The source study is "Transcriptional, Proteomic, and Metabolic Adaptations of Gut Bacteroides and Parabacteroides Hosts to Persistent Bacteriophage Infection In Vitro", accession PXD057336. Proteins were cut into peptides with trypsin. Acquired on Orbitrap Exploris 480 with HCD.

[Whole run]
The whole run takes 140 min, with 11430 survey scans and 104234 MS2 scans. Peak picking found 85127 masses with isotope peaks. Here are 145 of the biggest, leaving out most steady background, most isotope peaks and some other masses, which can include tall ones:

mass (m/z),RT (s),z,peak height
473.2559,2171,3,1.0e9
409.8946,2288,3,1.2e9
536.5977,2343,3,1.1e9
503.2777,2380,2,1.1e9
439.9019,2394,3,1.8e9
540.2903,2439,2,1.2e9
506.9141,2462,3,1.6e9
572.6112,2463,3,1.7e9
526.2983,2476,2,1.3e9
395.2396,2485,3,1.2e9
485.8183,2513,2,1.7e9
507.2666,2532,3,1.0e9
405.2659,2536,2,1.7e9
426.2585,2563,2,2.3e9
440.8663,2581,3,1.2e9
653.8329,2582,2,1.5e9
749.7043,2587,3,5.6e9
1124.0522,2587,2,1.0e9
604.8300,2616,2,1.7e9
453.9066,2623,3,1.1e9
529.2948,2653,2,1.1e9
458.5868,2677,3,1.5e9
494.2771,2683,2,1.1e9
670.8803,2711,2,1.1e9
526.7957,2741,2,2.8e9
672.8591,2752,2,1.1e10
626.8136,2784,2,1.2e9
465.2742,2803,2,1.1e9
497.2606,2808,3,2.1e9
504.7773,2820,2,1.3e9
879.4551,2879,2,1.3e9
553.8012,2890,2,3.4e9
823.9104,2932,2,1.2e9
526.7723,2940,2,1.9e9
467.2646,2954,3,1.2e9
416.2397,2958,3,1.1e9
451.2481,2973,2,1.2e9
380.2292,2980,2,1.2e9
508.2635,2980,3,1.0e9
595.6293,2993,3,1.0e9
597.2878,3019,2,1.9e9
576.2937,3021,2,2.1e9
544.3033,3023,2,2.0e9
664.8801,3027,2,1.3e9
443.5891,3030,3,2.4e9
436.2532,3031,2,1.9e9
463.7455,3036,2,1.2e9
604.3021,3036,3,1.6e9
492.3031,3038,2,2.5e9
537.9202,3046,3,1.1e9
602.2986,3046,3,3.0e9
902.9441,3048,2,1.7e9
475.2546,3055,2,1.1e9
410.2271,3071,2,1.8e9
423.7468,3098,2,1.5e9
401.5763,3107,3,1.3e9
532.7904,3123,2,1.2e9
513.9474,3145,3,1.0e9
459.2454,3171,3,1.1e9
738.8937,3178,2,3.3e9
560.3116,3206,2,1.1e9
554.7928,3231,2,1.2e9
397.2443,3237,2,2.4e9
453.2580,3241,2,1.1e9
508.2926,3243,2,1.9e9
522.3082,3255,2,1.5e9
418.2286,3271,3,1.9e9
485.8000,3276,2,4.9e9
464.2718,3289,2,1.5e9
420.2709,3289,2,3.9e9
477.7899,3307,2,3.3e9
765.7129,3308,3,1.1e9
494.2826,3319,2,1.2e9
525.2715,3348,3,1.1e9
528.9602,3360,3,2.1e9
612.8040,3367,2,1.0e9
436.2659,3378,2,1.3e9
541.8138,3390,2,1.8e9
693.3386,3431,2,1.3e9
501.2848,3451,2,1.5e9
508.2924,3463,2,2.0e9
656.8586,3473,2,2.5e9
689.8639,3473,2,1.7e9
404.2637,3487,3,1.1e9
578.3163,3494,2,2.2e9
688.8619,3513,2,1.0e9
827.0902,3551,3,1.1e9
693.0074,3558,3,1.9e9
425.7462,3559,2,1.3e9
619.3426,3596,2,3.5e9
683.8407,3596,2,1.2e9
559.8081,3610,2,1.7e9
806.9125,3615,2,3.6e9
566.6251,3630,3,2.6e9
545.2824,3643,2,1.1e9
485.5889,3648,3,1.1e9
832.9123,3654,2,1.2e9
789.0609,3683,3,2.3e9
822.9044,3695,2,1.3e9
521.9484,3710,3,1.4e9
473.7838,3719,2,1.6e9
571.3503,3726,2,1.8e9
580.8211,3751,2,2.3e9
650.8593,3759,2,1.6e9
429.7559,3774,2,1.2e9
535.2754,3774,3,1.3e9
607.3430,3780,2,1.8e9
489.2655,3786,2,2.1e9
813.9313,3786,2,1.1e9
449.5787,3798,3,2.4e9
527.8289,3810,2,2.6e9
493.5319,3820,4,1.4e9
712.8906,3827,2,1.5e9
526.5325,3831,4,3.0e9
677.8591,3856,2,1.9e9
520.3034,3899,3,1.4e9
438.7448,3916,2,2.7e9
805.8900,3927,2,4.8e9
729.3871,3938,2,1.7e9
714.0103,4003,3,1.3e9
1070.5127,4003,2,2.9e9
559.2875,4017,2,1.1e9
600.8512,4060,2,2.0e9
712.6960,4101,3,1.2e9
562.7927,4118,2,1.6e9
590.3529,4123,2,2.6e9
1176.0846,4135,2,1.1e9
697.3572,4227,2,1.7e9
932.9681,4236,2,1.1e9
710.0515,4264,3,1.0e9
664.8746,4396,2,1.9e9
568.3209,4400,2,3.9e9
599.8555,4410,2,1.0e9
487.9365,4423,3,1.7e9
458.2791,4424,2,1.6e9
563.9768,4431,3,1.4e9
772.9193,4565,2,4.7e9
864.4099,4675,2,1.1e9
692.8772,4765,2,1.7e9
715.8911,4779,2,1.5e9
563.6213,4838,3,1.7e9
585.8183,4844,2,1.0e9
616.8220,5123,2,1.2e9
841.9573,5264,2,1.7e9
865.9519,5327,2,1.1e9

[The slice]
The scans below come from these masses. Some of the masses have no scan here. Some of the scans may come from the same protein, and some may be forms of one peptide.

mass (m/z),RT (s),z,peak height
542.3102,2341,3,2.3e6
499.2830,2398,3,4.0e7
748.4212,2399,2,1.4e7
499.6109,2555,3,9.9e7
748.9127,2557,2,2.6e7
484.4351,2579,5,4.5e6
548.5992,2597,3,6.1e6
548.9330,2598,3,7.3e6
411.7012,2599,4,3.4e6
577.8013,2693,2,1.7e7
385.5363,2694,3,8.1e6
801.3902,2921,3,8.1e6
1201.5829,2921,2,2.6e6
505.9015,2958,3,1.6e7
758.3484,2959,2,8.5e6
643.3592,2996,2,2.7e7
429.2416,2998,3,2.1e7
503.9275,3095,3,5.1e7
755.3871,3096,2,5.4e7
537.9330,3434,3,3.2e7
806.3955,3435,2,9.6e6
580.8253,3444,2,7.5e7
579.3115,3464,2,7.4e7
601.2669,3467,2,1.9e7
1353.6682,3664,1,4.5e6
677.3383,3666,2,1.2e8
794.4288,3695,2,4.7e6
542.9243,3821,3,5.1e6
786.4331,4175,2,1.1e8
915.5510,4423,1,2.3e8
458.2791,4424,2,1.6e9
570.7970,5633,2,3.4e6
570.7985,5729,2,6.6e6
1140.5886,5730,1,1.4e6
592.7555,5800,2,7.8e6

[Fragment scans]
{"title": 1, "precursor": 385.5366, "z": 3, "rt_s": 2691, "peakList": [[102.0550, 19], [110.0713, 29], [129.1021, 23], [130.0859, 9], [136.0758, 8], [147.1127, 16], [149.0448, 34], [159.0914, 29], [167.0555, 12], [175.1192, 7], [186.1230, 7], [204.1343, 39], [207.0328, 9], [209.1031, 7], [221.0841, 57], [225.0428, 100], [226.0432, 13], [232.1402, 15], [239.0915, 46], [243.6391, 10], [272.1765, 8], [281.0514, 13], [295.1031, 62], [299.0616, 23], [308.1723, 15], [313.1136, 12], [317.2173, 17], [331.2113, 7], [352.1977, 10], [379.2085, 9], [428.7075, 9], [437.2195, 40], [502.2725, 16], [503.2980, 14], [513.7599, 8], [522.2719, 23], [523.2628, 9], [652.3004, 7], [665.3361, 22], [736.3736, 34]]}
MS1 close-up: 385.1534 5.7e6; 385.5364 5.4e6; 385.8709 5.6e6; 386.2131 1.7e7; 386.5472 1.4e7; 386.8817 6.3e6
Possible identities:
1. THINGEWIGK - 99%
From: V-type ATP synthase alpha chain (atpA, A0A414ZWA2, Bacteroides intestinalis)
Assigned peaks: 204.1343 = y2, 159.0914 = imm W, 110.0713 = imm H, 129.1021 = y1-H2O, 102.0550 = imm E, 317.2173 = y3, 147.1127 = y1, 503.2980 = y4, 243.6391 = y4-NH3++, 352.1977 = b3, 523.2628 = b5, 130.0859 = y1-NH3, 652.3004 = b6, 186.1230 = y2-H2O
Probably co-isolated: LGIHAYGNVGR/3 at m/z 386.21, with 175.1192 = y1, 232.1402 = y2, 331.2113 = y3, 502.2725 = y5, 665.3361 = y6, 736.3736 = y7

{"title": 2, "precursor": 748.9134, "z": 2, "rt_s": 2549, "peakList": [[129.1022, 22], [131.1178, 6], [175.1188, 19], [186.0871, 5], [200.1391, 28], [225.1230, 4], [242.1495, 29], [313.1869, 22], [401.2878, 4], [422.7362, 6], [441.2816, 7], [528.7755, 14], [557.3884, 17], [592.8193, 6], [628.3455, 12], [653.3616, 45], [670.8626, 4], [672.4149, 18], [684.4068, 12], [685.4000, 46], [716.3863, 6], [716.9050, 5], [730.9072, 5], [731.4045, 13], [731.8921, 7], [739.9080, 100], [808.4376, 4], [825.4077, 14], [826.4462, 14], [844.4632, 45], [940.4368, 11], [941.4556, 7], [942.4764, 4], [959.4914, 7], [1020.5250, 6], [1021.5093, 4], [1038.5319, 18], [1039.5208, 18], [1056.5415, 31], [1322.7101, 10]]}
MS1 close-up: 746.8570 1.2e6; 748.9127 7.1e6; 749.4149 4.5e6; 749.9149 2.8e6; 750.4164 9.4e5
Possible identities:
1. LQAKPN(deam)GDDRLLR - 99%
From: Large ribosomal subunit protein uL13 (rplM, A0A3E4I2M4, Bacteroides intestinalis)
Assigned peaks: 739.9080 = parent-H2O++, 653.3616 = b6, 844.4632 = y7, 1056.5415 = y9, 242.1495 = b2, 200.1391 = internal AK, 313.1869 = b3, 175.1188 = y1, 1039.5208 = y9-NH3, 1038.5319 = y9-H2O, 672.4149 = y5, 557.3884 = y4, 825.4077 = b8, 826.4462 = y7-H2O, 528.7755 = y9++, 628.3455 = y11++, 940.4368 = b9, 1322.7101 = b12, 959.4914 = y8, 441.2816 = b4, 592.8193 = y10++, 422.7362 = y7++, 225.1230 = b2-NH3, 401.2878 = y3

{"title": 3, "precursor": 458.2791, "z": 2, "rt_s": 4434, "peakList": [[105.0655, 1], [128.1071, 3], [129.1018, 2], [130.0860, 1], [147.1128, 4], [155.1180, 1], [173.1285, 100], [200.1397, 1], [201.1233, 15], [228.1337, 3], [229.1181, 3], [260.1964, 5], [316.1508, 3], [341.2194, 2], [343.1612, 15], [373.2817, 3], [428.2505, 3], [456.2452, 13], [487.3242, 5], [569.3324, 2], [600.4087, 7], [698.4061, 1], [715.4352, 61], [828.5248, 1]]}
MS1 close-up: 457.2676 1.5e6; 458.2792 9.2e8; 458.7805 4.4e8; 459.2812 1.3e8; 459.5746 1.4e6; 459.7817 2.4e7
Possible identities:
1. SIDINLLK - 99%
From: Large ribosomal subunit protein uL13 (rplM, A0A3E4I2M4, Bacteroides intestinalis)
Assigned peaks: 173.1285 = a2, 715.4352 = y6, 343.1612 = internal DIN, 201.1233 = b2, 456.2452 = internal IDIN, 600.4087 = y5, 487.3242 = y4, 260.1964 = y2, 147.1128 = y1, 316.1508 = b3, 229.1181 = internal ID, 373.2817 = y3, 228.1337 = internal IN, 341.2194 = internal INL, 129.1018 = y1-H2O, 130.0860 = y1-NH3, 828.5248 = y7, 698.4061 = y6-NH3, 200.1397 = internal IN-CO

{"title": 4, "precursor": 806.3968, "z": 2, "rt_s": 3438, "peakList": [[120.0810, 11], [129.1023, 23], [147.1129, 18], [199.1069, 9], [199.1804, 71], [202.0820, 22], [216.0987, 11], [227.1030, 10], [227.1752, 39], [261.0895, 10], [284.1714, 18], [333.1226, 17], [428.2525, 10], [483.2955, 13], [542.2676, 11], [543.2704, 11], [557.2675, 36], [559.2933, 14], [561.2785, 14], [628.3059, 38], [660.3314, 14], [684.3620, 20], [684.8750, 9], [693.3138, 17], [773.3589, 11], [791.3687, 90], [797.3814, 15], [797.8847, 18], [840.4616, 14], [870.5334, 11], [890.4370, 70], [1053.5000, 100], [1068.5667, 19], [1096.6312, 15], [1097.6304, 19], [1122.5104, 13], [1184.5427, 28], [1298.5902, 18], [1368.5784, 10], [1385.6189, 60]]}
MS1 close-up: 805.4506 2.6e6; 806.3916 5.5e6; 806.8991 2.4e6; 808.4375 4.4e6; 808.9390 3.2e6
Possible identities:
1. LLSNMYVYAGSEHK - 99%
From: Large ribosomal subunit protein uL13 (rplM, A0A3E4I2M4, Bacteroides intestinalis)
Assigned peaks: 1053.5000 = y9, 791.3687 = y7, 199.1804 = a2, 890.4370 = y8, 1385.6189 = y12, 227.1752 = b2, 628.3059 = y6, 557.2675 = y5, 1184.5427 = y10, 129.1023 = y1-H2O, 202.0820 = internal SN, 1298.5902 = y11, 797.8847 = parent-NH3++, 284.1714 = y2, 147.1129 = y1, 333.1226 = internal SNM, 693.3138 = y12++, 559.2933 = b5, 216.0987 = internal AGS, 773.3589 = y7-H2O, 542.2676 = b5-NH3, 1368.5784 = y12-NH3, 428.2525 = b4

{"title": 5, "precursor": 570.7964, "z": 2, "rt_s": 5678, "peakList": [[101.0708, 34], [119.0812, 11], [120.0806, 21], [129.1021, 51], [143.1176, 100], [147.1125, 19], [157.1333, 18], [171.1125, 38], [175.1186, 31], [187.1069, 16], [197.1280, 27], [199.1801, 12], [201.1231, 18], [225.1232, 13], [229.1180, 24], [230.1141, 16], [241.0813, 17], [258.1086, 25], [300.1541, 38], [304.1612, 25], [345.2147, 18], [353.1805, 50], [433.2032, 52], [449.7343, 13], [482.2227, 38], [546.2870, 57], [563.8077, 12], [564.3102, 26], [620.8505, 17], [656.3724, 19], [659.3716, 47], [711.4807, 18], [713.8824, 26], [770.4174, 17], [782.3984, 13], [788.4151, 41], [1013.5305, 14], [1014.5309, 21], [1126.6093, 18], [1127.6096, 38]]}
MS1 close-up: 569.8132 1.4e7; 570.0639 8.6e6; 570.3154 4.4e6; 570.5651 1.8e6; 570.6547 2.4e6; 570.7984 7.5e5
Possible identities:
1. (pyro)-QLQELIEER - 99%
From: V-type ATP synthase alpha chain (atpA, A0A414ZWA2, Bacteroides intestinalis)
Assigned peaks: 546.2870 = y4, 433.2032 = y3, 353.1805 = b3, 659.3716 = y5, 788.4151 = y6, 482.2227 = b4, 101.0708 = imm Q, 175.1186 = y1, 197.1280 = a2, 304.1612 = y2, 225.1232 = b2, 449.7343 = y7-H2O++

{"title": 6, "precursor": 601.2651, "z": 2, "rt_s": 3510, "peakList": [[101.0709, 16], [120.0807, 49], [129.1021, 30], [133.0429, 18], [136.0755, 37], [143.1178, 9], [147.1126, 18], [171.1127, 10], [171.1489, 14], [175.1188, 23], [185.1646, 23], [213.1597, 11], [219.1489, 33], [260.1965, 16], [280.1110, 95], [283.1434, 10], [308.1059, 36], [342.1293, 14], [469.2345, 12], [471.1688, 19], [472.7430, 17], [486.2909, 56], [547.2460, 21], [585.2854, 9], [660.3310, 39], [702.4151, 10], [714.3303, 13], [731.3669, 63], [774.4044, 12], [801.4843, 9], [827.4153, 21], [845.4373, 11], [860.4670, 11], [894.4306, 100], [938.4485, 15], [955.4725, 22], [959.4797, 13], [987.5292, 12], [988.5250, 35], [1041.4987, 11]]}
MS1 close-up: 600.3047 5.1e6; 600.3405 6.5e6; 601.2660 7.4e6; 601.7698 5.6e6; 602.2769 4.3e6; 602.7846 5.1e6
Possible identities:
1. C(cam)FYALEQDR - 90%
From: V-type ATP synthase alpha chain (atpA, A0A414ZWA2, Bacteroides intestinalis)
Assigned peaks: 894.4306 = y7, 280.1110 = a2, 731.3669 = y6, 120.0807 = imm F, 660.3310 = y5, 136.0755 = imm Y, 308.1059 = b2, 175.1188 = y1, 547.2460 = y4, 471.1688 = b3, 133.0429 = a1, 101.0709 = imm Q, 1041.4987 = y8

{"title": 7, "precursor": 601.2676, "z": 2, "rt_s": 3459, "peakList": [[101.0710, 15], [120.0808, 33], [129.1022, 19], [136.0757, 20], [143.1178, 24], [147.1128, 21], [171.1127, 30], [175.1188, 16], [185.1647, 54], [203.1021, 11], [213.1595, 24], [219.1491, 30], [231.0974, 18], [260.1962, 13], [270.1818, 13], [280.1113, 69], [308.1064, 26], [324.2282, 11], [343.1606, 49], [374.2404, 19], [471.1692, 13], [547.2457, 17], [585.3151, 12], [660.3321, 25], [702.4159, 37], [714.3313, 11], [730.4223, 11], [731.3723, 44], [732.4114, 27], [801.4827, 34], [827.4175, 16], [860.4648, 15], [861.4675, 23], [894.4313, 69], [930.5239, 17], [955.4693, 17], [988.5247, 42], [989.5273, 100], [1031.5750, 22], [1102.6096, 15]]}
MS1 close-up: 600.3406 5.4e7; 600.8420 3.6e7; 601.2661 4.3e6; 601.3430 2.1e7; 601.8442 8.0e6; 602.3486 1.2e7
Same precursor as scan 6. Recurring here: that scan's b2, b3, y1, y4, y5, y6 and y7.
Possible identities:
1. C(cam)FYALEQDR - 99%
From: V-type ATP synthase alpha chain (atpA, A0A414ZWA2, Bacteroides intestinalis)
Assigned peaks: 280.1113 = a2, 894.4313 = y7, 731.3723 = y6, 120.0808 = imm F, 308.1064 = b2, 660.3321 = y5, 136.0757 = imm Y, 547.2457 = y4, 175.1188 = y1, 101.0710 = imm Q, 471.1692 = b3
Probably co-isolated: VATEVANSIGLK/2 at m/z 601.34, with 147.1128 = y1, 171.1127 = b2, 260.1962 = y2, 702.4159 = y7, 801.4827 = y8, 930.5239 = y9, 1031.5750 = y10, 1102.6096 = y11

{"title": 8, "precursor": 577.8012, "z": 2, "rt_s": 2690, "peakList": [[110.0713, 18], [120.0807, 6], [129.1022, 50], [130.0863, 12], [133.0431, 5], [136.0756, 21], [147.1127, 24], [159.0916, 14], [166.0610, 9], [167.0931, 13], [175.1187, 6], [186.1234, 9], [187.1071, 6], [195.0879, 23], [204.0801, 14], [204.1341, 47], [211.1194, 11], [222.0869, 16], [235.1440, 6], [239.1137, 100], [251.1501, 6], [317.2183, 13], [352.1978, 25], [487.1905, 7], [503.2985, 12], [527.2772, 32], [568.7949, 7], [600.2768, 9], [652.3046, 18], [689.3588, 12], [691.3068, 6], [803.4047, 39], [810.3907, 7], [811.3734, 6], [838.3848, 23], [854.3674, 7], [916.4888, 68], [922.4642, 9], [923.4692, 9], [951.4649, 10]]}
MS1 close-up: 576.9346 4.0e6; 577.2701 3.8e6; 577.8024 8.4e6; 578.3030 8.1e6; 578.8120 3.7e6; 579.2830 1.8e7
Same neutral mass as scan 1, in a different charge state and at about the same time. Recurring here: scan 1's b3, b6, y1, y2, y3 and y4.
Possible identities:
1. THINGEWIGK - 99%
From: V-type ATP synthase alpha chain (atpA, A0A414ZWA2, Bacteroides intestinalis)
Assigned peaks: 239.1137 = b2, 916.4888 = y8, 129.1022 = y1-H2O, 204.1341 = y2, 803.4047 = y7, 527.2772 = y9++, 352.1978 = b3, 147.1127 = y1, 838.3848 = b7, 652.3046 = b6, 110.0713 = imm H, 159.0916 = imm W, 317.2183 = y3, 130.0863 = y1-NH3, 689.3588 = y6, 503.2985 = y4, 211.1194 = a2, 951.4649 = b8, 186.1234 = y2-H2O, 923.4692 = a8, 568.7949 = parent-H2O++, 810.3907 = a7, 487.1905 = internal NGEW, 251.1501 = internal HI, 187.1071 = y2-NH3

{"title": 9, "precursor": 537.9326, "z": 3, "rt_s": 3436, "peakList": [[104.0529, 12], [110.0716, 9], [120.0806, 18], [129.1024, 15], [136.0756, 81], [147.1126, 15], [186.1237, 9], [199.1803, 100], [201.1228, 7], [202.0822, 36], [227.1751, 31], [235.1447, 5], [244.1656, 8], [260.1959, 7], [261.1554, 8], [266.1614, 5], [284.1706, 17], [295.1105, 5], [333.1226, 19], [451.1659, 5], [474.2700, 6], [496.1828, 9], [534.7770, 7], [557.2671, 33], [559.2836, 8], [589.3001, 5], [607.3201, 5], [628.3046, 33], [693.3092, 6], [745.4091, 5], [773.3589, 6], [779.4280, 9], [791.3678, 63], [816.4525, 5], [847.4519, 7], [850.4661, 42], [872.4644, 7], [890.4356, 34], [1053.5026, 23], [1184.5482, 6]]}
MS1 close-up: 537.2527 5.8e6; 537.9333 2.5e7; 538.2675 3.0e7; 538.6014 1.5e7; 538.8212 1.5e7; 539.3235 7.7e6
Same neutral mass as scan 4, in a different charge state and at about the same time. Recurring here: that scan's y2, y5, y6, y7, y8, y9, y10 and y12++.
Possible identities:
1. LLSNMYVYAGSEHK - 99%
From: Large ribosomal subunit protein uL13 (rplM, A0A3E4I2M4, Bacteroides intestinalis)
Assigned peaks: 199.1803 = a2, 136.0756 = imm Y, 791.3678 = y7, 202.0822 = internal SN, 890.4356 = y8, 628.3046 = y6, 557.2671 = y5, 227.1751 = b2, 1053.5026 = y9, 333.1226 = internal SNM, 284.1706 = y2, 129.1024 = y1-H2O, 147.1126 = y1, 104.0529 = imm M, 496.1828 = internal SNMY, 110.0716 = imm H, 201.1228 = internal LS, 693.3092 = y12++, 1184.5482 = y10, 773.3589 = y7-H2O, 295.1105 = internal MY, 266.1614 = y2-H2O

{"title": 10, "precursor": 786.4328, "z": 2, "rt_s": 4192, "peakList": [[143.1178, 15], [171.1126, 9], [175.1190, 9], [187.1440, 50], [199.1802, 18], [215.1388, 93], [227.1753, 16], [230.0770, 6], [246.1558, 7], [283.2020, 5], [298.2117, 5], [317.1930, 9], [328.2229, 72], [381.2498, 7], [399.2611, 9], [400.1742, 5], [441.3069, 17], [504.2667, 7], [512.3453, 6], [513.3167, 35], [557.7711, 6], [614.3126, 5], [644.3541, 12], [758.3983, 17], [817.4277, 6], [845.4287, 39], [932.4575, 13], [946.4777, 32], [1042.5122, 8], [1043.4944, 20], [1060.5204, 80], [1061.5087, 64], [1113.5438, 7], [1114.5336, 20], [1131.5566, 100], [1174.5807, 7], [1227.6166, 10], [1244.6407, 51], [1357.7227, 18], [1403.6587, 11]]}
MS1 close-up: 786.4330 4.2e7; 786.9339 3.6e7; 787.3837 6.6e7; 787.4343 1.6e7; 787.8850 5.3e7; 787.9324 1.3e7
Possible identities:
1. TIIIANTSNMPVAAR - 99%
From: V-type ATP synthase alpha chain (atpA, A0A414ZWA2, Bacteroides intestinalis)
Assigned peaks: 1131.5566 = y11, 215.1388 = b2, 1060.5204 = y10, 328.2229 = b3, 1244.6407 = y12, 187.1440 = a2, 845.4287 = y8, 513.3167 = y5, 946.4777 = y9, 1043.4944 = y10-NH3, 1114.5336 = y11-NH3, 199.1802 = internal II-CO, 1357.7227 = y13, 758.3983 = y7, 441.3069 = b4, 227.1753 = internal II, 644.3541 = y6, 1227.6166 = y12-NH3, 317.1930 = y3, 175.1190 = y1, 1113.5438 = y11-H2O, 246.1558 = y2, 512.3453 = b5, 557.7711 = y11-NH3++, 298.2117 = internal IIA, 614.3126 = y12-NH3++
Probably co-isolated: AVDNIEDAEILEDK/2 at m/z 787.38, with 171.1126 = b2, 504.2667 = y4, 817.4277 = y7, 932.4575 = y8, 1174.5807 = y10, 1403.6587 = y12

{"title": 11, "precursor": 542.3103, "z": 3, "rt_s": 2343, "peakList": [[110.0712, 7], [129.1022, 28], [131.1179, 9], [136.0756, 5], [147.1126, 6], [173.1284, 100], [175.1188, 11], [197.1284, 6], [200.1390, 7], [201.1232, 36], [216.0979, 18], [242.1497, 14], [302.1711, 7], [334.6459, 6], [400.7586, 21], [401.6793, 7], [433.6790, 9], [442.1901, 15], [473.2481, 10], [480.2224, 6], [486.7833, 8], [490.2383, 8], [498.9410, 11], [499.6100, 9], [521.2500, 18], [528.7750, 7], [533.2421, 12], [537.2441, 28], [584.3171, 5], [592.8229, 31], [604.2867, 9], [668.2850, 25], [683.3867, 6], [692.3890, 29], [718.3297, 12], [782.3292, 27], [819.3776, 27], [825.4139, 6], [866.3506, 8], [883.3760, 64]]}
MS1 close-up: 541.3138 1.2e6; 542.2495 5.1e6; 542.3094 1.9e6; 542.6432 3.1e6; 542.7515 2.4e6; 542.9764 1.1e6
Against scan 2, this peptide measures about 128.10 Da heavier. The peaks in common include that scan's b2 and b8. Moved by the same mass, divided by the ion's charge: scan 2's y7++ to 486.7833 (y8++ here), y9++ to 592.8229 (y10++ here), y11++ to 692.3890 (y12++ here).
Possible identities:
1. LQAKPN(deam)GDDRLLRK - 80%
From: Large ribosomal subunit protein uL13 (rplM, A0A3E4I2M4, Bacteroides intestinalis), if the peptide is right
Assigned peaks: 592.8229 = y10++, 692.3890 = y12++, 129.1022 = y1-H2O, 400.7586 = y6++, 242.1497 = b2, 486.7833 = y8++, 200.1390 = y3-NH3++, 683.3867 = y12-H2O++, 825.4139 = b8, 147.1126 = y1

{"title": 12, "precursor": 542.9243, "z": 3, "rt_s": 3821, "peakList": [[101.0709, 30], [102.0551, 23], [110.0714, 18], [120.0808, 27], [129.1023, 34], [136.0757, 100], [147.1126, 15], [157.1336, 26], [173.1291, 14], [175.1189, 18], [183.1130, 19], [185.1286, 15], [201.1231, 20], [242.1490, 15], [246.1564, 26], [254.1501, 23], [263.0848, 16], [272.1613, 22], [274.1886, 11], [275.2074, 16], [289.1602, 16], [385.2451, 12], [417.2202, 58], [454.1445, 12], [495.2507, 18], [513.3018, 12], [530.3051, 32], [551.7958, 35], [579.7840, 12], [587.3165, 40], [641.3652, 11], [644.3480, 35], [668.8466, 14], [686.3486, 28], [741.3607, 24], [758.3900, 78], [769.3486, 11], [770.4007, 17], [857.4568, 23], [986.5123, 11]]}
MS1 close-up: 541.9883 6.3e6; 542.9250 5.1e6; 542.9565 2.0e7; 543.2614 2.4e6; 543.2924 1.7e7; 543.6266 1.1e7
Possible identities:
1. C(pyrocam)FYALEQDRADKK - 75%
From: V-type ATP synthase alpha chain (atpA, A0A414ZWA2, Bacteroides intestinalis), if the peptide is right
Assigned peaks: 136.0757 = imm Y, 587.3165 = y10++, 551.7958 = y9++, 129.1023 = y1-H2O, 101.0709 = imm Q, 120.0808 = imm F, 102.0551 = imm E, 495.2507 = y8++, 263.0848 = a2, 275.2074 = y2, 147.1126 = y1, 668.8466 = y11++, 454.1445 = b3

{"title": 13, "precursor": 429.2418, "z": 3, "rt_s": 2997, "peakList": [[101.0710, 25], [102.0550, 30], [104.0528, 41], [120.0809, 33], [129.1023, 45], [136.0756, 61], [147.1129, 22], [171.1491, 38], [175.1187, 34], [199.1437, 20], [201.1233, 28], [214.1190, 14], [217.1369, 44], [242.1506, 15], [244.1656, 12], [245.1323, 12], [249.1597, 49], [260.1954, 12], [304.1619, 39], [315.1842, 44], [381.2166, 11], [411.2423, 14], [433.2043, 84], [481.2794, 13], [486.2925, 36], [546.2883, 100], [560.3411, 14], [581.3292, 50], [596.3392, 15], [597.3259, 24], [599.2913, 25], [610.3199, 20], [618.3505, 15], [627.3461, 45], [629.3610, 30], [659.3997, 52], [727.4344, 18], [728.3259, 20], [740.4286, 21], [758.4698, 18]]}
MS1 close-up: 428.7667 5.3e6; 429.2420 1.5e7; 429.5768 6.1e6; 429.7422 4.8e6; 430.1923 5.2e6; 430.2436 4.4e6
Relative to scan 5, the neutral mass is about 145.13 Da heavier. Shared peaks include that scan's y1, y2, y3 and y4. Moved by the same mass: scan 5's b4 to 627.3461 (b5 here).
Possible identities:
1. KQLQELIEER - 99%
From: V-type ATP synthase alpha chain (atpA, A0A414ZWA2, Bacteroides intestinalis)
Assigned peaks: 546.2883 = y4, 433.2043 = y3, 627.3461 = b5, 304.1619 = y2, 175.1187 = y1, 120.0809 = b2-H2O++, 102.0550 = imm E, 101.0710 = imm Q, 740.4286 = b6, 610.3199 = b5-NH3, 481.2794 = b4-NH3

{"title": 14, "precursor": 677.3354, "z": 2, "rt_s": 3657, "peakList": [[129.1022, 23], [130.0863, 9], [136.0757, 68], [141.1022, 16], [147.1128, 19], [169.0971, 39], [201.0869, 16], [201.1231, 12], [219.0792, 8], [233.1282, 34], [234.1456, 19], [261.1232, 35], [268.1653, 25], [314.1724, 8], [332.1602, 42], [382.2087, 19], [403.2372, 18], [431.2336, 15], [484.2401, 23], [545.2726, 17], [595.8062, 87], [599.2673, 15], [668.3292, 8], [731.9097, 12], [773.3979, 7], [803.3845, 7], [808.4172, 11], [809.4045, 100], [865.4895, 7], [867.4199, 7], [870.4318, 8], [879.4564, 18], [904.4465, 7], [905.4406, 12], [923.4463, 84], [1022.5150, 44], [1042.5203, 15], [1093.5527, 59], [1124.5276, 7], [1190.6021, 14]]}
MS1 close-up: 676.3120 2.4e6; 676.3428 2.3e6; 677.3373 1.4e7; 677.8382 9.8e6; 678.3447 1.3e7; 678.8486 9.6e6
Possible identities:
1. YPAVNPIDSYSK - 99%
From: V-type ATP synthase alpha chain (atpA, A0A414ZWA2, Bacteroides intestinalis)
Assigned peaks: 809.4045 = y7, 595.8062 = y11++, 923.4463 = y8, 136.0757 = imm Y, 1093.5527 = y10, 1022.5150 = y9, 332.1602 = b3, 169.0971 = internal PA, 261.1232 = b2, 233.1282 = a2, 268.1653 = internal PAV, 484.2401 = y4, 129.1022 = y1-H2O, 382.2087 = internal PAVN, 147.1128 = y1, 234.1456 = y2, 403.2372 = a4, 545.2726 = b5, 141.1022 = internal PA-CO, 431.2336 = b4, 599.2673 = y5, 1190.6021 = y11, 905.4406 = y8-H2O, 130.0863 = y1-NH3, 870.4318 = b8, 668.3292 = parent-H2O++

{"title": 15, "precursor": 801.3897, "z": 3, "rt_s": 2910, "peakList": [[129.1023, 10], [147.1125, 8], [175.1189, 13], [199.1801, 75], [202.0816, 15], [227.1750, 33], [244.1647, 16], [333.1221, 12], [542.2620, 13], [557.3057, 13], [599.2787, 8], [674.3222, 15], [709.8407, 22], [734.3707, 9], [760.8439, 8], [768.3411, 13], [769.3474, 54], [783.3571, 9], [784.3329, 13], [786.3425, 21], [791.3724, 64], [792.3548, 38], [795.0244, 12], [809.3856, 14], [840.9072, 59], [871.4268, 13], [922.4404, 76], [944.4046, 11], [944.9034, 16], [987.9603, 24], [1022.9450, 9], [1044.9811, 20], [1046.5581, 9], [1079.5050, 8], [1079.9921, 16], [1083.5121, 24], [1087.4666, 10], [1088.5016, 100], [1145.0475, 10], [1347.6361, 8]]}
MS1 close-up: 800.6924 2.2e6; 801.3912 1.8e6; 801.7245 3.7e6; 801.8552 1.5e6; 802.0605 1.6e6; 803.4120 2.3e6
Relative to scan 4, the neutral mass is about 790.37 Da heavier. The peaks in common include that scan's b2 and y1. Shifted by that mass, divided by the ion's charge: that scan's y5 to 1347.6361 (y12 here), y12++ to 1088.5016 (y19++ here).
Possible identities:
1. LLSNMYVYAGSEHKHDAQNPK - 99%
From: Large ribosomal subunit protein uL13 (rplM, A0A3E4I2M4, Bacteroides intestinalis)
Assigned peaks: 1088.5016 = y19++, 922.4404 = y16++, 199.1801 = a2, 791.3724 = y14++, 840.9072 = y15++, 792.3548 = y7-NH3, 227.1750 = b2, 987.9603 = y17++, 709.8407 = y13++, 1044.9811 = y18++, 244.1647 = y2, 1079.9921 = b19++, 202.0816 = internal SN, 674.3222 = y12++, 809.3856 = y7, 542.2620 = b5-NH3, 557.3057 = y5, 333.1221 = internal SNM, 1145.0475 = y20++, 129.1023 = y1-H2O, 147.1125 = y1, 1347.6361 = y12

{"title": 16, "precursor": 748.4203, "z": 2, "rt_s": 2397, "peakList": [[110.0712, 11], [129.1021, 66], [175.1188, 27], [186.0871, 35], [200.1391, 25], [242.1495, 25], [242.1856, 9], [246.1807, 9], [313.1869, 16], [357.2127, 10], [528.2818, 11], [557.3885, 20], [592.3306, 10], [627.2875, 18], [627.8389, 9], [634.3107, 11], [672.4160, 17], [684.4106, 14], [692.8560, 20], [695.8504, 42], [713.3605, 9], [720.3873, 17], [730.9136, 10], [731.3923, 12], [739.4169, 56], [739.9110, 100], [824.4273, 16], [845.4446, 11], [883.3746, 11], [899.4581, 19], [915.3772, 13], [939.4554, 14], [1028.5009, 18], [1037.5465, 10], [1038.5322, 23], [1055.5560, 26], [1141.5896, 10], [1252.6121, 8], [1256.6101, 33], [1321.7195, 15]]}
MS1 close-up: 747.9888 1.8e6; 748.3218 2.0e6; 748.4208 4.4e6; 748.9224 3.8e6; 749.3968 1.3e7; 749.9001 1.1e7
Relative to scan 2, this peptide measures about 0.99 Da lighter. Recurring here: that scan's b2, b3, y1, y4 and y5. Moved by the same mass, divided by the ion's charge: scan 2's b8 to 824.4273, b9 to 939.4554, b12 to 1321.7195, y9 to 1055.5560, y9++ to 528.2818.
Possible identities:
1. LQAKPNGDDRLLR - 99%
From: Large ribosomal subunit protein uL13 (rplM, A0A3E4I2M4, Bacteroides intestinalis)
Assigned peaks: 739.9110 = parent-NH3++, 739.4169 = parent-H2O++, 175.1188 = y1, 1055.5560 = y9, 242.1495 = b2, 200.1391 = internal AK, 1038.5322 = y9-NH3, 557.3885 = y4, 672.4160 = y5, 824.4273 = b8, 313.1869 = b3, 1321.7195 = b12, 939.4554 = b9, 528.2818 = y9++, 1037.5465 = y9-H2O, 592.3306 = y10++
Probably co-isolated: IKDIESVTNHDVK/2 at m/z 749.40, with 242.1856 = b2, 246.1807 = y2, 357.2127 = b3, 713.3605 = y6, 899.4581 = y8, 1028.5009 = y9, 1141.5896 = y10, 1252.6121 = b11, 1256.6101 = y11

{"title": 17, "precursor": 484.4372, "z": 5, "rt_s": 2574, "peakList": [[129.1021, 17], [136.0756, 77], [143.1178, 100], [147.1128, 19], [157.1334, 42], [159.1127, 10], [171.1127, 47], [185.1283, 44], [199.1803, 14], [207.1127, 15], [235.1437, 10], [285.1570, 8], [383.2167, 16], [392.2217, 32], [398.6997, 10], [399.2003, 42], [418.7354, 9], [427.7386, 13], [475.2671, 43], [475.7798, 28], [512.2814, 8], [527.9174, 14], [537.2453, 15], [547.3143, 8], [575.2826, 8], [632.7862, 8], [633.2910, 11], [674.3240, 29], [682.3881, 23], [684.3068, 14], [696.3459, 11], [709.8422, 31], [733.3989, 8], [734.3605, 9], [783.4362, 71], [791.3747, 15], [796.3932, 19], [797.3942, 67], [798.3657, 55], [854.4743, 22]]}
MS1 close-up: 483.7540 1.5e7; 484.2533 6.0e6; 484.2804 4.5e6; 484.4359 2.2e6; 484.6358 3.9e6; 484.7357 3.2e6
Against scan 15, this peptide measures about 16.00 Da heavier. Shared peaks include scan 15's y1, y12++, y13++ and y14++.
Possible identities:
1. LLSNM(ox)YVYAGSEHKHDAQNPK - 90%
From: Large ribosomal subunit protein uL13 (rplM, A0A3E4I2M4, Bacteroides intestinalis)
Assigned peaks: 136.0756 = imm Y, 709.8422 = y13++, 674.3240 = y12++, 147.1128 = y1, 129.1021 = y1-H2O, 791.3747 = y14++, 527.9174 = y14+++, 199.1803 = a2, 575.2826 = b5
Probably co-isolated: LATGIDHLK/2 at m/z 484.28, with 185.1283 = b2, 512.2814 = y4, 682.3881 = y6, 783.4362 = y7, 854.4743 = y8

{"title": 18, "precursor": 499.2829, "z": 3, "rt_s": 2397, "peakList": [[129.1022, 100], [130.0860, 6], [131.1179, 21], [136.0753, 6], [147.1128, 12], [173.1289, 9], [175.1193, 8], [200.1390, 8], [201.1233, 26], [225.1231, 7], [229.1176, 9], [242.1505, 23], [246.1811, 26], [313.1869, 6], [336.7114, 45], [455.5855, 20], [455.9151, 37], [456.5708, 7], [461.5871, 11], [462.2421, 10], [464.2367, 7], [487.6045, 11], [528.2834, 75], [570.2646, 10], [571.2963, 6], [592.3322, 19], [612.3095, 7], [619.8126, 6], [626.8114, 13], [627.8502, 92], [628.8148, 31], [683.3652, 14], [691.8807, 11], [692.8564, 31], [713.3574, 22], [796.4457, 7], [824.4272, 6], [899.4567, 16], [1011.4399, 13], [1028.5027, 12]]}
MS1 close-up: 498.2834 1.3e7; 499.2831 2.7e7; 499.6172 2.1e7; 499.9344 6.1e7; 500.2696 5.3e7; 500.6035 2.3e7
The same neutral mass as scan 16, at another charge and at about the same time. Recurring here: that scan's b2, b3, b8, y1, y9++ and y10++.
Possible identities:
1. LQAKPNGDDRLLR - 99%
From: Large ribosomal subunit protein uL13 (rplM, A0A3E4I2M4, Bacteroides intestinalis)
Assigned peaks: 627.8502 = y11++, 528.2834 = y9++, 336.7114 = y5++, 242.1505 = b2, 592.3322 = y10++, 683.3652 = y12-NH3++, 461.5871 = y12+++, 691.8807 = y12++, 175.1193 = y1, 225.1231 = b2-NH3, 824.4272 = b8, 313.1869 = b3
Probably co-isolated: IKDIESVTNHDVK/3 at m/z 499.93, with 147.1128 = y1, 246.1811 = y2, 612.3095 = y5, 713.3574 = y6, 899.4567 = y8, 1028.5027 = y9

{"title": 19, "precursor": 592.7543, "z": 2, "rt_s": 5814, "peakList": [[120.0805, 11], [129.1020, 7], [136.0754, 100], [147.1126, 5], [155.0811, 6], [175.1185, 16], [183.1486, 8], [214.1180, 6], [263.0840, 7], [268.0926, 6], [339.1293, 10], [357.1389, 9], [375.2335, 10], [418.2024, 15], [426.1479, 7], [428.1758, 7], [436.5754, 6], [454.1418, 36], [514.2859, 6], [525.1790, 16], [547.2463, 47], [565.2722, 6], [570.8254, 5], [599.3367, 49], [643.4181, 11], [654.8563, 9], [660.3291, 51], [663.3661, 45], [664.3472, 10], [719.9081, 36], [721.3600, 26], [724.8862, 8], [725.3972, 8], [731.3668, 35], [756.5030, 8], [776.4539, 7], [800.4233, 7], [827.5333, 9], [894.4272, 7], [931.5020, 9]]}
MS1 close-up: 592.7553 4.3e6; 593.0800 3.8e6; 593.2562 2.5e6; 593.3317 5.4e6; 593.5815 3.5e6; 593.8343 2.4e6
Against scan 6, the neutral mass is about 17.02 Da lighter. Shared peaks include that scan's y1, y4, y5, y6 and y7. Shifted by that mass: that scan's b3 to 454.1418.
Possible identities:
1. C(pyrocam)FYALEQDR - 75%
From: V-type ATP synthase alpha chain (atpA, A0A414ZWA2, Bacteroides intestinalis), if the peptide is right
Assigned peaks: 136.0754 = imm Y, 660.3291 = y5, 547.2463 = y4, 454.1418 = b3, 731.3668 = y6, 175.1185 = y1, 525.1790 = b4, 418.2024 = y3, 120.0805 = imm F, 263.0840 = a2, 894.4272 = y7, 426.1479 = a3

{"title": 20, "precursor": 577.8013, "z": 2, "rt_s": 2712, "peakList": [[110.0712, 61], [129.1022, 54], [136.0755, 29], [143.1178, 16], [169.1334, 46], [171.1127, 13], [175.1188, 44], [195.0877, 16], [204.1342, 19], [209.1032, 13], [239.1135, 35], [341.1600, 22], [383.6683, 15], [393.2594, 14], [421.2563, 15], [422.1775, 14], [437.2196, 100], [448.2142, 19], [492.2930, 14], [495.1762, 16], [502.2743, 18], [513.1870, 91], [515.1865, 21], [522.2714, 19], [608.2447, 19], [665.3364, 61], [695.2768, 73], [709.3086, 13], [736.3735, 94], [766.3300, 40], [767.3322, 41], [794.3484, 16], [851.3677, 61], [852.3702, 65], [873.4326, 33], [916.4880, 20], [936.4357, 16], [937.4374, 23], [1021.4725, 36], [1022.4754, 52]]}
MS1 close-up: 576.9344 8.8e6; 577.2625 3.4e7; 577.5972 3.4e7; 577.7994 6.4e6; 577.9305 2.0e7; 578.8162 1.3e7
Same precursor as scan 8 and at about the same time. Recurring here: scan 8's b2, y2 and y8.
Possible identities:
1. THINGEWIGK - 60%
From: V-type ATP synthase alpha chain (atpA, A0A414ZWA2, Bacteroides intestinalis), if the peptide is right
Assigned peaks: 110.0712 = imm H, 129.1022 = y1-H2O, 239.1135 = b2, 916.4880 = y8, 204.1342 = y2
Probably co-isolated: HGASC(cam)PVGLGVSC(cam)SADR/3 at m/z 577.26, with 175.1188 = y1, 195.0877 = b2, 448.2142 = y4, 513.1870 = b5, 608.2447 = y5, 695.2768 = y6, 709.3086 = b7, 766.3300 = b8, 794.3484 = y7, 851.3677 = y8, 936.4357 = b10, 1021.4725 = y10

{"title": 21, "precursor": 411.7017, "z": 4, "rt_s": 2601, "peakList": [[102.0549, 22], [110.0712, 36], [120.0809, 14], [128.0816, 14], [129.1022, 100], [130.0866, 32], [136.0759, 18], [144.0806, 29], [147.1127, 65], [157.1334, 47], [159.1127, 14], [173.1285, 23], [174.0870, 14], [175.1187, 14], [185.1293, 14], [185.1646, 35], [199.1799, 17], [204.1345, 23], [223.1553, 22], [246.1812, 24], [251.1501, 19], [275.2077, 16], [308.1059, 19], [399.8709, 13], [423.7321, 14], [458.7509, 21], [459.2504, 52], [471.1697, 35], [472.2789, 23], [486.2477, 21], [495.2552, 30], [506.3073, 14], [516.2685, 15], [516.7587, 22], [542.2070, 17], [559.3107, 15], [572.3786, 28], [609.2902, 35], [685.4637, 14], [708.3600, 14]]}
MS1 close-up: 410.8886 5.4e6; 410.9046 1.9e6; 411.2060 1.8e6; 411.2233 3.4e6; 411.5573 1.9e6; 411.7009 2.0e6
Possible identities:
1. C(cam)FYALEQDRADKK - 99%
From: V-type ATP synthase alpha chain (atpA, A0A414ZWA2, Bacteroides intestinalis)
Assigned peaks: 129.1022 = y1-H2O, 147.1127 = y1, 471.1697 = b3, 130.0866 = y1-NH3, 495.2552 = y8++, 102.0549 = imm E, 486.2477 = y8-H2O++, 308.1059 = b2, 136.0759 = imm Y, 542.2070 = b4, 275.2077 = y2, 120.0809 = imm F

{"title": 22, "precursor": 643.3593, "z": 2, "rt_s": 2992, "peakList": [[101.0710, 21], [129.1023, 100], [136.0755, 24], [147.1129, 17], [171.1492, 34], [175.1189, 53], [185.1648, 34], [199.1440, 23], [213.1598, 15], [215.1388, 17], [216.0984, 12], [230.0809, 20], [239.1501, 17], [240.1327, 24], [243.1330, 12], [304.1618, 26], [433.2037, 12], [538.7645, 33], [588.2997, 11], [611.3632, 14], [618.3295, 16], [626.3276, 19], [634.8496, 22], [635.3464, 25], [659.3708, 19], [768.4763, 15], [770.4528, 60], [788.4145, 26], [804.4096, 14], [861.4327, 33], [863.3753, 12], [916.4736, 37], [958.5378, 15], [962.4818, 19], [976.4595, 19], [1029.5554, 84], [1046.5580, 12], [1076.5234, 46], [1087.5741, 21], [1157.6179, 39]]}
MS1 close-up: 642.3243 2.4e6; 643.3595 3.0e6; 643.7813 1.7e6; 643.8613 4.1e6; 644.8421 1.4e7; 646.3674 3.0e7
Same neutral mass as scan 13, at another charge and at about the same time. Shared peaks include scan 13's y1, y2 and y3.
Possible identities:
1. KQLQELIEER - 99%
From: V-type ATP synthase alpha chain (atpA, A0A414ZWA2, Bacteroides intestinalis)
Assigned peaks: 1029.5554 = y8, 175.1189 = y1, 1157.6179 = y9, 916.4736 = y7, 788.4145 = y6, 304.1618 = y2, 635.3464 = parent-NH3++ M+1, 240.1327 = b2-NH3, 634.8496 = parent-NH3++, 101.0710 = imm Q, 659.3708 = y5, 239.1501 = b2-H2O, 433.2037 = y3

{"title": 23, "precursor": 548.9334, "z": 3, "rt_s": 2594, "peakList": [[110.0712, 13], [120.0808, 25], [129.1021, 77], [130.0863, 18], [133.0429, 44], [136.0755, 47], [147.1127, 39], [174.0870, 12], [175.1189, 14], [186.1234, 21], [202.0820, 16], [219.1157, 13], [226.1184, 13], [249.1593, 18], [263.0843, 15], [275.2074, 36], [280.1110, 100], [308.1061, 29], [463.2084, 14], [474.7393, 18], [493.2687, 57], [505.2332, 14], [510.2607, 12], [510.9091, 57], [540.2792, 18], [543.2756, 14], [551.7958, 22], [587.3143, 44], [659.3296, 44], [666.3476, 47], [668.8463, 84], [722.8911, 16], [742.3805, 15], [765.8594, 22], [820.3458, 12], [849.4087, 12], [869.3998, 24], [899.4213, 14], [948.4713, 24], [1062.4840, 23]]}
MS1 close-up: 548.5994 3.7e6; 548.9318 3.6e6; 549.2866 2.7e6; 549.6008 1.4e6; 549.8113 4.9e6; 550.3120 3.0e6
Possible identities:
1. C(cam)FYALEQDRADKK as its M+1 isotope - 99%
From: V-type ATP synthase alpha chain (atpA, A0A414ZWA2, Bacteroides intestinalis)
Assigned peaks: 280.1110 = a2, 668.8463 = y11++, 129.1021 = y1-H2O, 136.0755 = imm Y, 587.3143 = y10++, 133.0429 = a1, 147.1127 = y1, 275.2074 = y2, 308.1061 = b2, 120.0808 = imm F, 551.7958 = y9++, 130.0863 = y1-NH3, 742.3805 = y12++

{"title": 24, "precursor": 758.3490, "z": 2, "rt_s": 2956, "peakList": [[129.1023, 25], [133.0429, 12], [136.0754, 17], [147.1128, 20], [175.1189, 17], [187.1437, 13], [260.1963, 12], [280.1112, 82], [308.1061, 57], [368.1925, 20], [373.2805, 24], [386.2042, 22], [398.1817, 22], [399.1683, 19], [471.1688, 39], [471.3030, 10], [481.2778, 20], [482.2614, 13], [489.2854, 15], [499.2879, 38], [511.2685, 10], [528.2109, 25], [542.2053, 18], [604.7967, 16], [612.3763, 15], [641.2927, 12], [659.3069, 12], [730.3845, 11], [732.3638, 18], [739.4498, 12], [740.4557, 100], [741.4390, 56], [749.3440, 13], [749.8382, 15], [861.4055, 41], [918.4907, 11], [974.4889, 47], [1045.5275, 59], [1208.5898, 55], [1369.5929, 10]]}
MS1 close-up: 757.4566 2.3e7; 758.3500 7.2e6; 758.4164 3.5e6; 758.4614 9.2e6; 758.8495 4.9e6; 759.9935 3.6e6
Against scan 21, the neutral mass is about 128.09 Da lighter. Shared peaks include that scan's b2, b3, b4 and y1.
Possible identities:
1. C(cam)FYALEQDRADK - 99%
From: V-type ATP synthase alpha chain (atpA, A0A414ZWA2, Bacteroides intestinalis)
Assigned peaks: 280.1112 = a2, 1045.5275 = y9, 308.1061 = b2, 1208.5898 = y10, 974.4889 = y8, 861.4055 = y7, 471.1688 = b3, 129.1023 = y1-H2O, 147.1128 = y1, 542.2053 = b4, 732.3638 = y6, 136.0754 = imm Y, 604.7967 = y10++, 749.8382 = parent-NH3++, 749.3440 = parent-H2O++, 133.0429 = a1, 1369.5929 = b11

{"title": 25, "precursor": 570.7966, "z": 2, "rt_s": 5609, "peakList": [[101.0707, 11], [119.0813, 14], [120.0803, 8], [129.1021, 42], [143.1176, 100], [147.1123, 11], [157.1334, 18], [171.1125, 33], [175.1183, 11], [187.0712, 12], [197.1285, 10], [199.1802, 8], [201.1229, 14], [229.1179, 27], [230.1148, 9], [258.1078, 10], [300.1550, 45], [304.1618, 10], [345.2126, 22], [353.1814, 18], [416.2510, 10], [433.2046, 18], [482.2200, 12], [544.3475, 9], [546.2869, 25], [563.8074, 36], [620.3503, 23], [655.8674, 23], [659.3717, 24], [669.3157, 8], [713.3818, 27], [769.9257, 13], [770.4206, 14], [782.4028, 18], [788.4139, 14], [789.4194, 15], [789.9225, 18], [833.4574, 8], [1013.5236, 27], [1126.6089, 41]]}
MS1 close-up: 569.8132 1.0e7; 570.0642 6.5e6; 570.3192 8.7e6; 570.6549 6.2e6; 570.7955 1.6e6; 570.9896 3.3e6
The same precursor as scan 5. Shared peaks include that scan's b3, b4, y1, y2, y3, y4, y5 and y6.
Possible identities:
1. (pyro)-QLQELIEER - 99%
From: V-type ATP synthase alpha chain (atpA, A0A414ZWA2, Bacteroides intestinalis)
Assigned peaks: 546.2869 = y4, 659.3717 = y5, 433.2046 = y3, 353.1814 = b3, 788.4139 = y6, 482.2200 = b4, 101.0707 = imm Q, 175.1183 = y1, 304.1618 = y2, 197.1285 = a2

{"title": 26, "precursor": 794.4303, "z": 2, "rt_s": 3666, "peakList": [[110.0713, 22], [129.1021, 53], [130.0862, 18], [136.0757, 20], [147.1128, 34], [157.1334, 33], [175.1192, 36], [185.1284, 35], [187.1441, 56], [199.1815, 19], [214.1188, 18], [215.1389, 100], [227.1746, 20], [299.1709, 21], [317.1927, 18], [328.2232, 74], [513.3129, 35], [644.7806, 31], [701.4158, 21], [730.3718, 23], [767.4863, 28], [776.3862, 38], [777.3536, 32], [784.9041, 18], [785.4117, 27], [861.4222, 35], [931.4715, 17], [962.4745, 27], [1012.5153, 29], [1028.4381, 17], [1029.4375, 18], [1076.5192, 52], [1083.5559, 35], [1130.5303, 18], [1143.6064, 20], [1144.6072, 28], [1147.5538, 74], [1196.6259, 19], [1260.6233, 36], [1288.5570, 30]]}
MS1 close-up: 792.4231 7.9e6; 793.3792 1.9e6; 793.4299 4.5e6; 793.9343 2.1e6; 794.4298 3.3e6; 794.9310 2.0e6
Against scan 10, the neutral mass is about 15.99 Da heavier. Recurring here: scan 10's b2, b3, y1, y3 and y5. Moved by the same mass: scan 10's y8 to 861.4222, y9 to 962.4745, y10 to 1076.5192, y11 to 1147.5538, y12 to 1260.6233.
Possible identities:
1. TIIIANTSNM(ox)PVAAR - 99%
From: V-type ATP synthase alpha chain (atpA, A0A414ZWA2, Bacteroides intestinalis)
Assigned peaks: 215.1389 = b2, 1147.5538 = y11, 328.2232 = b3, 187.1441 = a2, 1076.5192 = y10, 175.1192 = y1, 1260.6233 = y12, 861.4222 = y8, 1083.5559 = y11-CH4SO, 185.1284 = internal IA, 513.3129 = y5, 157.1334 = internal IA-CO, 1012.5153 = y10-CH4SO, 962.4745 = y9, 299.1709 = internal IAN, 227.1746 = internal II, 199.1815 = internal II-CO, 317.1927 = y3, 1130.5303 = y11-NH3

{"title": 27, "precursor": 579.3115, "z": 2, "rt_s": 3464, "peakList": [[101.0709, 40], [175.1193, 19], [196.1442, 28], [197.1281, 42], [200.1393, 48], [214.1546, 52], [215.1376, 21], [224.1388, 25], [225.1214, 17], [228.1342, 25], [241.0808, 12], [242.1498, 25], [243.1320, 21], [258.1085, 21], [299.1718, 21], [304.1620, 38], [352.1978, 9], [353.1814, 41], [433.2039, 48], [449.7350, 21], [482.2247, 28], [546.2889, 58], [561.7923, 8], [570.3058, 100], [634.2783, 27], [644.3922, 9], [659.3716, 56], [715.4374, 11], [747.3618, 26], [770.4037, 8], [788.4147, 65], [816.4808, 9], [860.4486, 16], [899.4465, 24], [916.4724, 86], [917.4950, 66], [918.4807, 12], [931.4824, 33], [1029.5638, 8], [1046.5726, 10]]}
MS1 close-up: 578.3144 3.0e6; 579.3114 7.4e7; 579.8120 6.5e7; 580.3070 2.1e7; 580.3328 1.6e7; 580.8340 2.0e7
Relative to scan 25, this peptide measures about 17.03 Da heavier. Shared peaks include scan 25's y1, y2, y3, y4, y5 and y6.
Possible identities:
1. QLQELIEER - 99%
From: V-type ATP synthase alpha chain (atpA, A0A414ZWA2, Bacteroides intestinalis)
Assigned peaks: 570.3058 = parent-H2O++, 916.4724 = y7, 788.4147 = y6, 546.2889 = y4, 659.3716 = y5, 214.1546 = a2, 433.2039 = y3, 353.1814 = b3-NH3, 101.0709 = a1, 304.1620 = y2, 482.2247 = b4-NH3, 224.1388 = b2-H2O, 242.1498 = b2, 899.4465 = y7-NH3, 449.7350 = y7-H2O++, 215.1376 = internal EL-CO, 258.1085 = internal QE, 243.1320 = internal EL, 175.1193 = y1, 225.1214 = b2-NH3, 352.1978 = b3-H2O, 770.4037 = y6-H2O, 1029.5638 = y8
Probably co-isolated: NIALLGNDGSGK/2 at m/z 579.81, with 228.1342 = b2, 299.1718 = b3, 634.2783 = y7, 747.3618 = y8, 860.4486 = y9, 931.4824 = y10

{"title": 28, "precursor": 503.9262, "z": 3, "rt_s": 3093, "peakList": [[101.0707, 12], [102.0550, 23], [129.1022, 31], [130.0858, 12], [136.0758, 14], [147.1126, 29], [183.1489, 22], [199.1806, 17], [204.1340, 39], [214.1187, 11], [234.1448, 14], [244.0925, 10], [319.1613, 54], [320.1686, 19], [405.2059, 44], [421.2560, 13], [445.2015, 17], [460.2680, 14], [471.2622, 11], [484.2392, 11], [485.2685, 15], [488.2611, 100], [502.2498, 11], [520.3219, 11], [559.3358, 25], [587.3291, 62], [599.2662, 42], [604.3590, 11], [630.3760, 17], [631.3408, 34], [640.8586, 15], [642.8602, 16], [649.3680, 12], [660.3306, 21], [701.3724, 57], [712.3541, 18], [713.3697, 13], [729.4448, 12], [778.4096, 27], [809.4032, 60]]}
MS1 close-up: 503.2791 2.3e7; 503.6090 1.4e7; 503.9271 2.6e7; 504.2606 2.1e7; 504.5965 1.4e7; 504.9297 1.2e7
Relative to scan 14, the neutral mass is about 156.10 Da heavier. Shared peaks include that scan's y1, y2, y4, y5 and y7. Moved by the same mass: that scan's b3 to 488.2611 (b4 here), b4 to 587.3291 (b5 here), b5 to 701.3724 (b6 here).
Possible identities:
1. RYPAVNPIDSYSK - 99%
From: V-type ATP synthase alpha chain (atpA, A0A414ZWA2, Bacteroides intestinalis)
Assigned peaks: 488.2611 = b4, 587.3291 = b5, 809.4032 = y7, 701.3724 = b6, 405.2059 = y7++, 599.2662 = y5, 129.1022 = y1-H2O, 147.1126 = y1, 559.3358 = a5, 320.1686 = b2, 712.3541 = y6, 136.0758 = imm Y, 460.2680 = a4, 234.1448 = y2, 130.0858 = y1-NH3, 484.2392 = y4, 214.1187 = internal VN

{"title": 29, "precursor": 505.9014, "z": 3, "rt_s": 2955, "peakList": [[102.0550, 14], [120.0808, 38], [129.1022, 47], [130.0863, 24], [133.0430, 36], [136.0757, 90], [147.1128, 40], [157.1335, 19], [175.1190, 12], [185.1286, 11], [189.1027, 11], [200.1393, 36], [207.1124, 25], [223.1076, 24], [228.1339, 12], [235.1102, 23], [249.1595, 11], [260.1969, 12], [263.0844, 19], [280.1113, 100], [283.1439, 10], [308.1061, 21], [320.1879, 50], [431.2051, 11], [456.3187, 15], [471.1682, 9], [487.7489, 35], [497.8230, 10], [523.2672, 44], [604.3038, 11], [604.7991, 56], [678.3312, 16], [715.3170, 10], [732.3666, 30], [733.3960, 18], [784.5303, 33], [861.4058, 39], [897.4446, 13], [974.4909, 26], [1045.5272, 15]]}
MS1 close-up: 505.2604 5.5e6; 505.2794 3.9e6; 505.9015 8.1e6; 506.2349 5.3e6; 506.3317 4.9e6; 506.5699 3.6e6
The same neutral mass as scan 24, at another charge and at about the same time. Shared peaks include that scan's b2, b3, y1, y6, y7, y8, y9 and y10++.
Possible identities:
1. C(cam)FYALEQDRADK - 99%
From: V-type ATP synthase alpha chain (atpA, A0A414ZWA2, Bacteroides intestinalis)
Assigned peaks: 280.1113 = a2, 136.0757 = imm Y, 604.7991 = y10++, 129.1022 = y1-H2O, 523.2672 = y9++, 147.1128 = y1, 861.4058 = y7, 120.0808 = imm F, 133.0430 = a1, 487.7489 = y8++, 732.3666 = y6, 974.4909 = y8, 130.0863 = y1-NH3, 308.1061 = b2, 157.1335 = internal AL-CO, 678.3312 = y11++, 1045.5272 = y9, 102.0550 = imm E, 431.2051 = y7++, 604.3038 = y5, 185.1286 = internal AL, 471.1682 = b3

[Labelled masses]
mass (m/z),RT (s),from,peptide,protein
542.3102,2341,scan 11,LQAKPN(deam)GDDRLLRK (uncertain),"rplM, if the peptide is right"
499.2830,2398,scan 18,LQAKPNGDDRLLR,rplM
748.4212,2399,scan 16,LQAKPNGDDRLLR,rplM
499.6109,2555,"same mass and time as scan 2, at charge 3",LQAKPN(deam)GDDRLLR,rplM
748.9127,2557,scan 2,LQAKPN(deam)GDDRLLR,rplM
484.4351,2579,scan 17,LLSNM(ox)YVYAGSEHKHDAQNPK,rplM
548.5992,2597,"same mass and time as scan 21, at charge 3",C(cam)FYALEQDRADKK,atpA
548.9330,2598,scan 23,C(cam)FYALEQDRADKK as its M+1 isotope,atpA
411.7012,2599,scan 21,C(cam)FYALEQDRADKK,atpA
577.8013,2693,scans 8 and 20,THINGEWIGK,atpA
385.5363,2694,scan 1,THINGEWIGK,atpA
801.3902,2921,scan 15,LLSNMYVYAGSEHKHDAQNPK,rplM
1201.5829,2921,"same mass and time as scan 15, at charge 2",LLSNMYVYAGSEHKHDAQNPK,rplM
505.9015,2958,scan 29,C(cam)FYALEQDRADK,atpA
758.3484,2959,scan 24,C(cam)FYALEQDRADK,atpA
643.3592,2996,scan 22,KQLQELIEER,atpA
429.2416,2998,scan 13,KQLQELIEER,atpA
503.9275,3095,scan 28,RYPAVNPIDSYSK,atpA
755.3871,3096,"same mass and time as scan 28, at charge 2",RYPAVNPIDSYSK,atpA
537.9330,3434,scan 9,LLSNMYVYAGSEHK,rplM
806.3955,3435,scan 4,LLSNMYVYAGSEHK,rplM
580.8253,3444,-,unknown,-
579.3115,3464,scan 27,QLQELIEER,atpA
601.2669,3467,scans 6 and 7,C(cam)FYALEQDR,atpA
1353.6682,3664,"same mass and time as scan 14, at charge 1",YPAVNPIDSYSK,atpA
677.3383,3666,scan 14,YPAVNPIDSYSK,atpA
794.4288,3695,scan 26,TIIIANTSNM(ox)PVAAR,atpA
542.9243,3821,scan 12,C(pyrocam)FYALEQDRADKK (uncertain),"atpA, if the peptide is right"
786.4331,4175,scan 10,TIIIANTSNMPVAAR,atpA
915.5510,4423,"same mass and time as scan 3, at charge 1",SIDINLLK,rplM
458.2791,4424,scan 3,SIDINLLK,rplM
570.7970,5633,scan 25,(pyro)-QLQELIEER,atpA
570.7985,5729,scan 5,(pyro)-QLQELIEER,atpA
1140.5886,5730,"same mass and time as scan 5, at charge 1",(pyro)-QLQELIEER,atpA
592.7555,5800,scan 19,C(pyrocam)FYALEQDR (uncertain),"atpA, if the peptide is right"

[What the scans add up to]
- Scans 1, 5, 6, 7, 8, 10, 13, 14, 21, 22, 23, 24, 25, 26, 27, 28 and 29: 9 peptides of V-type ATP synthase alpha chain (atpA, A0A414ZWA2, Bacteroides intestinalis). These scans cover residues 292-306, 412-437, 450-459 and 573-582 of its 584 residues. Scans 12, 19 and 20 may belong here too.
- Scans 2, 3, 4, 9, 15, 16, 17 and 18: 4 peptides of Large ribosomal subunit protein uL13 (rplM, A0A3E4I2M4, Bacteroides intestinalis). These scans cover residues 97-109 and 125-153 of its 153 residues. Scan 11 may belong here too.